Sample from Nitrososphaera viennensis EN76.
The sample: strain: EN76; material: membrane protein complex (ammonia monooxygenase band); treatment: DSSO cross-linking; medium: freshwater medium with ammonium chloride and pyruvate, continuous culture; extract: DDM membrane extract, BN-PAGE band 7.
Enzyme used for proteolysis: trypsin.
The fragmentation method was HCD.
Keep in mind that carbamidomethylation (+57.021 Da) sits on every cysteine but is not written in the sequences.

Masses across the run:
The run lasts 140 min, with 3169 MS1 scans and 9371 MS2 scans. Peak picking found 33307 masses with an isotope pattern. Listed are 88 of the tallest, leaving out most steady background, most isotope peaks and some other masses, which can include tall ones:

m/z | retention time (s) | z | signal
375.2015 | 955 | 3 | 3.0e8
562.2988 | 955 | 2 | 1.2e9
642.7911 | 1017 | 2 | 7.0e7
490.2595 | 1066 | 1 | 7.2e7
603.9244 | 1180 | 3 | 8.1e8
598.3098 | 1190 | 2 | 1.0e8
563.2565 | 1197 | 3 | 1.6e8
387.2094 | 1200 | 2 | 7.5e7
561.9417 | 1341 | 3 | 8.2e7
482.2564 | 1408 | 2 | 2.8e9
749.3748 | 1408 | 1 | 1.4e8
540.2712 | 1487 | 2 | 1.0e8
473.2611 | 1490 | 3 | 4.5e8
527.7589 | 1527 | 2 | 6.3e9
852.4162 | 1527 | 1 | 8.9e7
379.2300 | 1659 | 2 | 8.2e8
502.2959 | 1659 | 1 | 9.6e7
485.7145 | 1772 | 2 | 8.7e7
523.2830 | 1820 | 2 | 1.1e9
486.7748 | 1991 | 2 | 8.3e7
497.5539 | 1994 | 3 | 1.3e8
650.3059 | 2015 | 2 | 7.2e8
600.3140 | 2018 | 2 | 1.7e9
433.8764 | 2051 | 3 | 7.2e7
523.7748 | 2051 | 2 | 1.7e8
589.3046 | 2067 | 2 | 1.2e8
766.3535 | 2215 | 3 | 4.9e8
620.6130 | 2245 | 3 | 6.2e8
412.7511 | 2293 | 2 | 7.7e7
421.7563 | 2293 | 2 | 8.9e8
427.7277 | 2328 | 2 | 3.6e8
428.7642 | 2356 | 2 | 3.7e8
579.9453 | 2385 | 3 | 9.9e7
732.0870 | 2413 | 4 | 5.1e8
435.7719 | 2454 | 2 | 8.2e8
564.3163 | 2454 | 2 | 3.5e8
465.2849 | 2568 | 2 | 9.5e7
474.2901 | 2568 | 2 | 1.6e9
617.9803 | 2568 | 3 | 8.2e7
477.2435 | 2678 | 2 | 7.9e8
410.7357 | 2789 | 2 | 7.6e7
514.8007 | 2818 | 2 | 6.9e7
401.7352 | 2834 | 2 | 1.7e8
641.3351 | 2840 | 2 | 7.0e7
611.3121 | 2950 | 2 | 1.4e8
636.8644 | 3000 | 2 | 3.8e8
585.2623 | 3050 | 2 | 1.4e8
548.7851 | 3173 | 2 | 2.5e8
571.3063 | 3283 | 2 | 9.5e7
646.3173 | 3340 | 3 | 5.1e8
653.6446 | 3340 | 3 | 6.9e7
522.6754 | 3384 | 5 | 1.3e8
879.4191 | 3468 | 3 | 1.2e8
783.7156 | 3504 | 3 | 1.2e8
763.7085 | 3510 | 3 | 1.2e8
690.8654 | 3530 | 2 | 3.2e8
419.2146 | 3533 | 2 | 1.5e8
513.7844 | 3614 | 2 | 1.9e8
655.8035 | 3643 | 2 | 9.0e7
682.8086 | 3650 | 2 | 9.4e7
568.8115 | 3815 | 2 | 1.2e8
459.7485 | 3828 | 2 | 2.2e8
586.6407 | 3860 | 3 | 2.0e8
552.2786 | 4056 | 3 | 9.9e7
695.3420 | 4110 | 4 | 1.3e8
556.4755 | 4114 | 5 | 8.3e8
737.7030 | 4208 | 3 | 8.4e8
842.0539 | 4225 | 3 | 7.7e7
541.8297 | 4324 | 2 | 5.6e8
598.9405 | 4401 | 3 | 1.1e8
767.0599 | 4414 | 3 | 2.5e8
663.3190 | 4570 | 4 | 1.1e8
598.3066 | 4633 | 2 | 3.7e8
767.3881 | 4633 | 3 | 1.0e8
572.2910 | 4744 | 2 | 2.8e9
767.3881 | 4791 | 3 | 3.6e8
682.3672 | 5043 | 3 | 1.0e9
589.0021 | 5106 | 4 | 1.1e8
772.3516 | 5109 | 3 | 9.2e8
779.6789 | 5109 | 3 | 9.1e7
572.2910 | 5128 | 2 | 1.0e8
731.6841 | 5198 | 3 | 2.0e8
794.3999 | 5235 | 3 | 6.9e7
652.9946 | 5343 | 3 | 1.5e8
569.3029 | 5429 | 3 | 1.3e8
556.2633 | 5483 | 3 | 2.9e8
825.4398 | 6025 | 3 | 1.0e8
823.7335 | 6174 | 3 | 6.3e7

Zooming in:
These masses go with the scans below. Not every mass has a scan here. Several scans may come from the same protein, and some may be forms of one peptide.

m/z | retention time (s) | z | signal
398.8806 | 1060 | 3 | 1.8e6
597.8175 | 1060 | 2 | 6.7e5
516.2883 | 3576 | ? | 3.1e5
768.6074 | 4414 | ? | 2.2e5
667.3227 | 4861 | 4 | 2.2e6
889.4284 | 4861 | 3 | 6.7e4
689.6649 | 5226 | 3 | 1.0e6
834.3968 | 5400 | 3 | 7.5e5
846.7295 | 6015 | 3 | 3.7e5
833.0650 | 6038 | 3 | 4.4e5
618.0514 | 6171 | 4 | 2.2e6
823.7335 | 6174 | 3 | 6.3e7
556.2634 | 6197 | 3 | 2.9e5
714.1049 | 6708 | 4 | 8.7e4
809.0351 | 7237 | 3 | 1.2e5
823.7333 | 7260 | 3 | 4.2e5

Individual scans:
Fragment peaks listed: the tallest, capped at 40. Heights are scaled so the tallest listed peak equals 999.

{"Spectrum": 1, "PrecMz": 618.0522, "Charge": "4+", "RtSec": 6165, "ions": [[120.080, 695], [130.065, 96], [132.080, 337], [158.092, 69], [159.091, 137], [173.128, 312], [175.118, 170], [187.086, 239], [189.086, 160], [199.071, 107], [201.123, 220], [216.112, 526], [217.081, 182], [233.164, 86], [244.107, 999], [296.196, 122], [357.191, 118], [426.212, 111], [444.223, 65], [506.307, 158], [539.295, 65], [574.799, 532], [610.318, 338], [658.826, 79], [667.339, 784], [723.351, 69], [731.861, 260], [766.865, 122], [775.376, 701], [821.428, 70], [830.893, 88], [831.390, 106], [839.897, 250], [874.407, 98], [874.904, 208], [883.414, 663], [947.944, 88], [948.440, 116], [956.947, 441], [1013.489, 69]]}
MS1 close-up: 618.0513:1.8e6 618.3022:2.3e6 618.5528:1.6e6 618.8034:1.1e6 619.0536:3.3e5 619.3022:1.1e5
Peptide: GWLSLFSESENAGNRWEFLAR - 0.99
Source protein: Ammonia monooxygenase subunit B (amoB, A0A060HVN7)
Peak annotations: imm F = 120.080, y1-NH3 = 158.092, imm W = 159.091, internal LS-CO = 173.128, y1 = 175.118, internal SE-CO = 189.086, internal SE-H2O = 199.071, internal LS = 201.123, a2 = 216.112, internal SE = 217.081, b2 = 244.107, b3 = 357.191, b4-H2O = 426.212, b4 = 444.223, y4 = 506.307, b5-H2O = 539.295, y9²⁺ = 574.799, y10²⁺ = 610.318, y11-NH3²⁺ = 658.826, y11²⁺ = 667.339, y12-NH3²⁺ = 723.351, y12²⁺ = 731.861, y13-NH3²⁺ = 766.865, y13²⁺ = 775.376, y6 = 821.428, y14-H2O²⁺ = 830.893, y14-NH3²⁺ = 831.390, y14²⁺ = 839.897, y15-H2O²⁺ = 874.407, y15-NH3²⁺ = 874.904, y15²⁺ = 883.414, y16-H2O²⁺ = 947.944, y16-NH3²⁺ = 948.440, y16²⁺ = 956.947, y17²⁺ = 1013.489

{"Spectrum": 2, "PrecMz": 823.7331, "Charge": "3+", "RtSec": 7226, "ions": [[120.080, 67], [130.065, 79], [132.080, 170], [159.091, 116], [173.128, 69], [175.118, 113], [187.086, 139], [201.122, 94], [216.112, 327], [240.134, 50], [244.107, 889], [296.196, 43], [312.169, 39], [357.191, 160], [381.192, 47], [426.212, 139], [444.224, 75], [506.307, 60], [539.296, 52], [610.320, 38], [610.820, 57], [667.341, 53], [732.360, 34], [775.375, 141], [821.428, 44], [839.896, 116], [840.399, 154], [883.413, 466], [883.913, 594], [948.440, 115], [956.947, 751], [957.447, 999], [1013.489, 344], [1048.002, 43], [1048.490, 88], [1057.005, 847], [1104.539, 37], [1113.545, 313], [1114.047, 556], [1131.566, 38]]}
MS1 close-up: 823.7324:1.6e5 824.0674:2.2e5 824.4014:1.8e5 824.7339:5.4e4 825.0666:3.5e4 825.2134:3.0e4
Same neutral mass as scan 1, at another charge, but 18 min later. The peaks in common include scan 1's y6, y10²⁺, y11²⁺, y13²⁺, y14²⁺, y15²⁺, y16²⁺ and y17²⁺.
Peptide: GWLSLFSESENAGNRWEFLAR - 0.99
Source protein: Ammonia monooxygenase subunit B (amoB, A0A060HVN7)
Peak annotations: imm F = 120.080, imm W = 159.091, internal LS-CO = 173.128, y1 = 175.118, internal LS = 201.122, a2 = 216.112, b2 = 244.107, b3 = 357.191, b4-H2O = 426.212, b4 = 444.224, y4 = 506.307, b5-H2O = 539.296, y10²⁺ = 610.320, y10²⁺ isotope = 610.820, y11²⁺ = 667.341, y13²⁺ = 775.375, y6 = 821.428, y14²⁺ = 839.896, y14²⁺ isotope = 840.399, y15²⁺ = 883.413, y15²⁺ isotope = 883.913, y16-NH3²⁺ = 948.440, y16²⁺ = 956.947, y16²⁺ isotope = 957.447, y17²⁺ = 1013.489, y18-H2O²⁺ = 1048.002, y18-NH3²⁺ = 1048.490, y18²⁺ = 1057.005, y19-H2O²⁺ = 1104.539, y19²⁺ = 1113.545, y19²⁺ isotope = 1114.047, y9-NH3 = 1131.566

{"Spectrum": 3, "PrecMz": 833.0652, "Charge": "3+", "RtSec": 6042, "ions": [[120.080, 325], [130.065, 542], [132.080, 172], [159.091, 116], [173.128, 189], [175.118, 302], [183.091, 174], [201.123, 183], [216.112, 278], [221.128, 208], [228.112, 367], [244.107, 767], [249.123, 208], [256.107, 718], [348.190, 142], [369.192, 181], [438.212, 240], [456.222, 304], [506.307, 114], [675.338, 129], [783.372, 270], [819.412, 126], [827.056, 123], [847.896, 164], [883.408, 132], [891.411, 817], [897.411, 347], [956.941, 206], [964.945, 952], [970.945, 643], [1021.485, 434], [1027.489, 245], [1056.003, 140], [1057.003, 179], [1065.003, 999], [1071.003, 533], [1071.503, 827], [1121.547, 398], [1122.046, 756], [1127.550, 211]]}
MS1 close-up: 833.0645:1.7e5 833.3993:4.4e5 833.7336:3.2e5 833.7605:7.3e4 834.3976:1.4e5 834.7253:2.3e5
Peptide: GWLSLFS[+27.9949]ESENAGNRWEFLAR - 0.20 or GWLSLFSES[+27.9949]ENAGNRWEFLAR - 0.15 or none of these - 0.65
Source protein: Ammonia monooxygenase subunit B (amoB, A0A060HVN7), if the peptide is right
Peak annotations for the leading candidate: imm F = 120.080, imm W = 159.091, y1 = 175.118, a2 = 216.112, b2 = 244.107, internal SLF = 348.190, y4 = 506.307, p-H2O³⁺ = 827.056, y15²⁺ = 897.411, y16²⁺ = 970.945, y17²⁺ = 1027.489, y18²⁺ = 1071.003, y18²⁺ isotope = 1071.503, y19²⁺ = 1127.550

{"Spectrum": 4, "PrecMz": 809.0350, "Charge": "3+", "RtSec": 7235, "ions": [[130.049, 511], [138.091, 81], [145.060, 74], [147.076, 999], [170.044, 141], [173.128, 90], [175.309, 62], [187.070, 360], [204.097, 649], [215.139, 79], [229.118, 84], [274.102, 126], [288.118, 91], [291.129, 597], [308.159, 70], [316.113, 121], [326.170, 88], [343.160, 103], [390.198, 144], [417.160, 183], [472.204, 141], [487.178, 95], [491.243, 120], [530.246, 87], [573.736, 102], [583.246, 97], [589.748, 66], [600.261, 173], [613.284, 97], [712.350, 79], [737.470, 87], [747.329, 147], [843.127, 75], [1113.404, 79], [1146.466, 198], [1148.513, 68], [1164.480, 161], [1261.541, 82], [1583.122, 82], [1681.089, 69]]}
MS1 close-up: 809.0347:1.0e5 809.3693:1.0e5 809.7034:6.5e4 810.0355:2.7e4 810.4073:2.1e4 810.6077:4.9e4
Peptide: IDNEQFSDNTLQTGEELTVSGQ - 0.99
Source protein: Ammonia monooxygenase subunit B (amoB, A0A060HVN7)
Peak annotations: y1-NH3 = 130.049, internal SG = 145.060, y1 = 147.076, y2-NH3 = 187.070, y2 = 204.097, internal TL = 215.139, b2 = 229.118, y3-NH3 = 274.102, internal TGE = 288.118, y3 = 291.129, internal GEE = 316.113, b3 = 343.160, y4 = 390.198, internal TGEE = 417.160, b4 = 472.204, internal DNEQ = 487.178, y5 = 491.243, b5 = 600.261, b6 = 747.329, b10-H2O = 1146.466, b10 = 1164.480

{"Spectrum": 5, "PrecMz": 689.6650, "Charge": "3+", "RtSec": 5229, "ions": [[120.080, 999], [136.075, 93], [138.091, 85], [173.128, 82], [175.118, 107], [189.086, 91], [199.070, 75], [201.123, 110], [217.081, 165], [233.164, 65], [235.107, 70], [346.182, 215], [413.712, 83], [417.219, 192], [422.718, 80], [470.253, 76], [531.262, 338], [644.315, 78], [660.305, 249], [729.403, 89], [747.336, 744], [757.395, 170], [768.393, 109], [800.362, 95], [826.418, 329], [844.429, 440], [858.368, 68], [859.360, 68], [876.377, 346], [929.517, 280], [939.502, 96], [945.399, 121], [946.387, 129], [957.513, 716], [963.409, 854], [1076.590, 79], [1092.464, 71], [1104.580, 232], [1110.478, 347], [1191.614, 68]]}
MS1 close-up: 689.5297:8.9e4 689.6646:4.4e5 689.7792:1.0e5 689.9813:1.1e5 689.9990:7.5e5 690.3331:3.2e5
Peptide: DLRGW[+15.9949]LSLFSESENAGNR - 0.70 or none of these - 0.30
Source protein: Ammonia monooxygenase subunit B (amoB, A0A060HVN7), if the peptide is right
Peak annotations: imm F = 120.080, y1 = 175.118, internal SE-CO = 189.086, internal SE-H2O = 199.070, a2 = 201.123, internal SE = 217.081, internal FS = 235.107, y3 = 346.182, b7-H2O²⁺ = 413.712, y4 = 417.219, b7²⁺ = 422.718, b8-H2O²⁺ = 470.253, y5 = 531.262, b5 = 644.315, y6 = 660.305, a6 = 729.403, y7 = 747.336, b6 = 757.395, b7-H2O = 826.418, b7 = 844.429, y8-H2O = 858.368, y8 = 876.377, a8 = 929.517, b8-H2O = 939.502, y9-H2O = 945.399, y9-NH3 = 946.387, b8 = 957.513, y9 = 963.409, a9 = 1076.590, y10-H2O = 1092.464, b9 = 1104.580, y10 = 1110.478, b10 = 1191.614

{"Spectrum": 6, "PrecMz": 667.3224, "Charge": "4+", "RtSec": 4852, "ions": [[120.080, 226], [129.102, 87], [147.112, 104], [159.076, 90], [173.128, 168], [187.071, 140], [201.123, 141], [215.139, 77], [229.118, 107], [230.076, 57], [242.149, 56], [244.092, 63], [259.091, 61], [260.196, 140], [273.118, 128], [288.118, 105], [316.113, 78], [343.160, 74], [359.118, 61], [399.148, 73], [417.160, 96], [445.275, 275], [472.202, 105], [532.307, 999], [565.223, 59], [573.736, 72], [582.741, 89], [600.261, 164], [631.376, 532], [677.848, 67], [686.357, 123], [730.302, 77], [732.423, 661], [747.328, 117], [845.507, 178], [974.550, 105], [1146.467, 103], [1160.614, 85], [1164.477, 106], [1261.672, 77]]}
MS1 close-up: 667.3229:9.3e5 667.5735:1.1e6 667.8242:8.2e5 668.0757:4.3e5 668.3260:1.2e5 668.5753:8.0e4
Relative to scan 4, the neutral mass is about 241.18 Da heavier. The peaks in common include that scan's b2, b3, b4, b5, b6 and b10. Shifted by that mass: scan 4's y2 to 445.275 (y4 here), y3 to 532.307 (y5 here), y4 to 631.376 (y6 here), y5 to 732.423 (y7 here).
Peptide: IDNEQFSDNTLQTGEELTVSGQLK - 0.99
Source protein: Ammonia monooxygenase subunit B (amoB, A0A060HVN7)
Peak annotations: imm F = 120.080, y1-H2O = 129.102, y1 = 147.112, internal TG = 159.076, internal GE = 187.071, a2 = 201.123, internal TL = 215.139, b2 = 229.118, internal DN = 230.076, internal LQ = 242.149, internal NE = 244.092, internal EE = 259.091, y2 = 260.196, internal SGQ = 273.118, internal TGE = 288.118, internal GEE = 316.113, b3 = 343.160, internal DNE = 359.118, internal TGEE = 417.160, y4 = 445.275, b4 = 472.202, y5 = 532.307, b5 = 600.261, y6 = 631.376, y13-H2O²⁺ = 686.357, b6-NH3 = 730.302, y7 = 732.423, b6 = 747.328, y8 = 845.507, y9 = 974.550, b10-H2O = 1146.467, y11 = 1160.614, b10 = 1164.477

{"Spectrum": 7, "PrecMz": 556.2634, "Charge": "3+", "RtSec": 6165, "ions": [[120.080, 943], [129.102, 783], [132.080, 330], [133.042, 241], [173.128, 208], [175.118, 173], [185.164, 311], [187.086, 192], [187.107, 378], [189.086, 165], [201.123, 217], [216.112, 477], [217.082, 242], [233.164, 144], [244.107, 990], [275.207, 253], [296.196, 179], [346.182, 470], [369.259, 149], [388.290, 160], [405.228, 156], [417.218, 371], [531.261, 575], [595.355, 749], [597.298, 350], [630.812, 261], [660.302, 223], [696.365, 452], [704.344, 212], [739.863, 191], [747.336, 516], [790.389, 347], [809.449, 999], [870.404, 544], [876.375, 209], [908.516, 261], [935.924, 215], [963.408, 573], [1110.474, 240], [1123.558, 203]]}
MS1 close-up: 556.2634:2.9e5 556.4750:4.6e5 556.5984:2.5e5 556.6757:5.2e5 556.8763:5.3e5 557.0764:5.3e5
Peptide: GWLSLFSESENAGNR - 0.99
Source protein: Ammonia monooxygenase subunit B (amoB, A0A060HVN7)
Peak annotations: imm F = 120.080, y1 = 175.118, a2 = 216.112, b2 = 244.107, y3 = 346.182, y4 = 417.218, y5 = 531.261, y6 = 660.302, y7 = 747.336, y8 = 876.375, y9 = 963.408, y10 = 1110.474
Probable second peptide in the scan: LVRPEVDVMCTAFHDNEETFLKK, 5+, precursor 556.47. Ions: y2 = 275.207, b3 = 369.259, y3 = 388.290, b5 = 595.355, b7 = 809.449, b8 = 908.516, y9 = 1123.558

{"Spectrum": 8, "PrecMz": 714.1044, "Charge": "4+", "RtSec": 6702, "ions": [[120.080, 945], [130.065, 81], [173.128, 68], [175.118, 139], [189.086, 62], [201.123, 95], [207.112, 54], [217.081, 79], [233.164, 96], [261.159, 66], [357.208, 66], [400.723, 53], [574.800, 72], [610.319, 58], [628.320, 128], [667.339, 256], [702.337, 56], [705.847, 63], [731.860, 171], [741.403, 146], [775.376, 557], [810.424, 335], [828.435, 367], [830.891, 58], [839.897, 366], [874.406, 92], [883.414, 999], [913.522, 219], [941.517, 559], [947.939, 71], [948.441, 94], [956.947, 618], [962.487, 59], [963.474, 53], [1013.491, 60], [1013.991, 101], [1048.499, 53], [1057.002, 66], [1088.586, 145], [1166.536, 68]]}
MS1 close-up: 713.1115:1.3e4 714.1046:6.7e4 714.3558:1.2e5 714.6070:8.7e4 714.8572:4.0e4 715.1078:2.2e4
Compared with scan 1, the neutral mass is about 384.21 Da heavier. The peaks in common include scan 1's y10²⁺, y11²⁺, y12²⁺, y13²⁺, y14²⁺, y15²⁺, y16²⁺ and y17²⁺. Moved by the same mass: scan 1's b2 to 628.320 (b5 here), b3 to 741.403 (b6 here), b4 to 828.435 (b7 here).
Peptide: DLRGWLSLFSESENAGNRWEFLAR - 0.99
Source protein: Ammonia monooxygenase subunit B (amoB, A0A060HVN7)
Peak annotations: imm F = 120.080, y1 = 175.118, internal SE-CO = 189.086, a2 = 201.123, internal SE = 217.081, internal LF-CO = 233.164, internal LF = 261.159, y9²⁺ = 574.800, y10²⁺ = 610.319, b5 = 628.320, y11²⁺ = 667.339, y12²⁺ = 731.860, b6 = 741.403, y13²⁺ = 775.376, b7-H2O = 810.424, b7 = 828.435, y14-H2O²⁺ = 830.891, y14²⁺ = 839.897, y15-H2O²⁺ = 874.406, y15²⁺ = 883.414, a8 = 913.522, b8 = 941.517, y16-H2O²⁺ = 947.939, y16-NH3²⁺ = 948.441, y16²⁺ = 956.947, y17²⁺ = 1013.491, y17²⁺ isotope = 1013.991, y18-NH3²⁺ = 1048.499, y18²⁺ = 1057.002, b9 = 1088.586

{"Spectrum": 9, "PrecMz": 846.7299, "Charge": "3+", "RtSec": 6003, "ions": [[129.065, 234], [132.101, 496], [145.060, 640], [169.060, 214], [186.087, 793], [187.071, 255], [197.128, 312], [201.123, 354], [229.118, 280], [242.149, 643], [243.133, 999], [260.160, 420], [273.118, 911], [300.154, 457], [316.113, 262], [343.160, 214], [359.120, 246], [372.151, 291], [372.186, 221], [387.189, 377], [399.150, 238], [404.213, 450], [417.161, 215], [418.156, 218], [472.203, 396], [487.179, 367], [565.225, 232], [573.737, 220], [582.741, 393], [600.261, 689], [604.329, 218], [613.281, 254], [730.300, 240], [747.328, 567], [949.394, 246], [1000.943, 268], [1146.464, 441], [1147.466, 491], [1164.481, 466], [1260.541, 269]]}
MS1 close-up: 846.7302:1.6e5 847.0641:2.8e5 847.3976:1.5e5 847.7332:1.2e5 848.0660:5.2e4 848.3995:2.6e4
Against scan 4, this peptide measures about 113.08 Da heavier. Shared peaks include that scan's b2, b3, b4, b5, b6 and b10. Moved by the same mass: that scan's y1 to 260.160 (y2 here), y3 to 404.213 (y4 here), y5 to 604.329 (y6 here).
Peptide: IDNEQFSDNTLQTGEELTVSGQL - 0.99
Source protein: Ammonia monooxygenase subunit B (amoB, A0A060HVN7)
Peak annotations: y1 = 132.101, internal SG = 145.060, internal GE-H2O = 169.060, internal GQ = 186.087, internal GE = 187.071, a2 = 201.123, b2 = 229.118, y2-H2O = 242.149, y2-NH3 = 243.133, y2 = 260.160, internal SGQ = 273.118, y3-NH3 = 300.154, internal GEE = 316.113, b3 = 343.160, internal DNE = 359.120, internal NEQ = 372.151, internal VSGQ = 372.186, y4-NH3 = 387.189, y4 = 404.213, internal TGEE = 417.161, internal SDNT = 418.156, b4 = 472.203, internal DNEQ = 487.179, b5 = 600.261, y6 = 604.329, b6-NH3 = 730.300, b6 = 747.328, b8 = 949.394, b10-H2O = 1146.464, b10-H2O isotope = 1147.466, b10 = 1164.481, b11-NH3 = 1260.541

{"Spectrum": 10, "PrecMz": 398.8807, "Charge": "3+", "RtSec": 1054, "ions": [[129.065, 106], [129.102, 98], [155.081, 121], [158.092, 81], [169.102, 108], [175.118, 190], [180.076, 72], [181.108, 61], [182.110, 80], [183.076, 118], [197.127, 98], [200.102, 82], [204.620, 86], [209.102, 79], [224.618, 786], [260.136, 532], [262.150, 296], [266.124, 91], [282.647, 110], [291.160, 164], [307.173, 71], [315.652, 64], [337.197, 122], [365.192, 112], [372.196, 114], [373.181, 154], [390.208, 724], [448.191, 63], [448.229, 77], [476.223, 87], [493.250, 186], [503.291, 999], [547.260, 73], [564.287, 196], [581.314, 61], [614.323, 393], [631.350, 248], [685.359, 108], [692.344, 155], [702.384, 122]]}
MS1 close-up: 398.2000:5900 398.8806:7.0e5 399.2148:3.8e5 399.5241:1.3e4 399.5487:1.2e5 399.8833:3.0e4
Peptide: AHGVQAQLQSR - 0.99
Source protein: Ammonia monooxygenase subunit B (amoB, A0A060HVN7)
Peak annotations: y1-NH3 = 158.092, y1 = 175.118, a2 = 181.108, internal QA = 200.102, b2 = 209.102, y2 = 262.150, b3 = 266.124, b6²⁺ = 282.647, y5-H2O²⁺ = 307.173, a4 = 337.197, b4 = 365.192, y3-H2O = 372.196, y3-NH3 = 373.181, y3 = 390.208, b5-NH3 = 476.223, b5 = 493.250, y4 = 503.291, b6-NH3 = 547.260, b6 = 564.287, y5-NH3 = 614.323, y5 = 631.350, y6-NH3 = 685.359, b7 = 692.344, y6 = 702.384

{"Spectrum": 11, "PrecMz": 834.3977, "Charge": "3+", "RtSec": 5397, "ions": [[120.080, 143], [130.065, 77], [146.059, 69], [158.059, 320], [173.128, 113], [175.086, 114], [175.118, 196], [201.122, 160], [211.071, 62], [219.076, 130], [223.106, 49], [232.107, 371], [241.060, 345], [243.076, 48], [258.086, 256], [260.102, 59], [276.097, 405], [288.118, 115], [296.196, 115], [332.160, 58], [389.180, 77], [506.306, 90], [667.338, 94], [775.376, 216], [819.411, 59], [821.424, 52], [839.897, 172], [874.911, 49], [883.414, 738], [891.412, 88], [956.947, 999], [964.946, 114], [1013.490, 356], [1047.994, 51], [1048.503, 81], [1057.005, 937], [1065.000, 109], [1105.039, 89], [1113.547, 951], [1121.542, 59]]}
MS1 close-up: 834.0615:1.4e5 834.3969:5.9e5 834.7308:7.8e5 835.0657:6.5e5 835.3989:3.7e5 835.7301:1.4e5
Relative to scan 1, the neutral mass is about 31.99 Da heavier. Shared peaks include scan 1's y4, y6, y11²⁺, y13²⁺, y14²⁺, y15²⁺, y16²⁺ and y17²⁺. Shifted by that mass: scan 1's b2 to 276.097, b3 to 389.180.
Peptide: GW[+31.9898]LSLFSESENAGNRWEFLAR - 0.90
Source protein: Ammonia monooxygenase subunit B (amoB, A0A060HVN7)
Peak annotations: imm F = 120.080, internal LS-CO = 173.128, y1 = 175.118, internal LS = 201.122, b2-H2O = 258.086, b2 = 276.097, internal W[+31.9898]L = 332.160, b3 = 389.180, y4 = 506.306, y11²⁺ = 667.338, y13²⁺ = 775.376, y6 = 821.424, y14²⁺ = 839.897, y15²⁺ = 883.414, y16²⁺ = 956.947, y17²⁺ = 1013.490, y18-H2O²⁺ = 1047.994, y18-H2O²⁺ isotope = 1048.503, y18²⁺ = 1057.005, y19-NH3²⁺ = 1105.039, y19²⁺ = 1113.547

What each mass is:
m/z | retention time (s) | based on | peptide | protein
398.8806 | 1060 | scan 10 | AHGVQAQLQSR | amoB
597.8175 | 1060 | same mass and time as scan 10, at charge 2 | AHGVQAQLQSR | amoB
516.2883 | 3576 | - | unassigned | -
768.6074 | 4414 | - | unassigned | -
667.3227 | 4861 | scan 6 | IDNEQFSDNTLQTGEELTVSGQLK | amoB
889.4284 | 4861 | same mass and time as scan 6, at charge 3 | IDNEQFSDNTLQTGEELTVSGQLK | amoB
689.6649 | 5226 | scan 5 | DLRGW[+15.9949]LSLFSESENAGNR (uncertain) | amoB, if the peptide is right
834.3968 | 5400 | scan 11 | GW[+31.9898]LSLFSESENAGNRWEFLAR | amoB
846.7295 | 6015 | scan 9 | IDNEQFSDNTLQTGEELTVSGQL | amoB
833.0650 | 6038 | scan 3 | GWLSLFS[+27.9949]ESENAGNRWEFLAR (only a guess) | amoB, if the peptide is right
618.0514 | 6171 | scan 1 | GWLSLFSESENAGNRWEFLAR | amoB
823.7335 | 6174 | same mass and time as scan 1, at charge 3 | GWLSLFSESENAGNRWEFLAR | amoB
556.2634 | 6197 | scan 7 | GWLSLFSESENAGNR | amoB
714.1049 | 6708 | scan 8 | DLRGWLSLFSESENAGNRWEFLAR | amoB
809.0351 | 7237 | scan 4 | IDNEQFSDNTLQTGEELTVSGQ | amoB
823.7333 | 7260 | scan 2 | GWLSLFSESENAGNRWEFLAR | amoB

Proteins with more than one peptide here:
- Scans 1, 2, 4, 6, 7, 8, 9, 10 and 11: 7 peptides of Ammonia monooxygenase subunit B (amoB, A0A060HVN7). These scans cover residues 30-40, 44-67 and 73-96 of its 185 residues. Scans 3 and 5 may belong here too.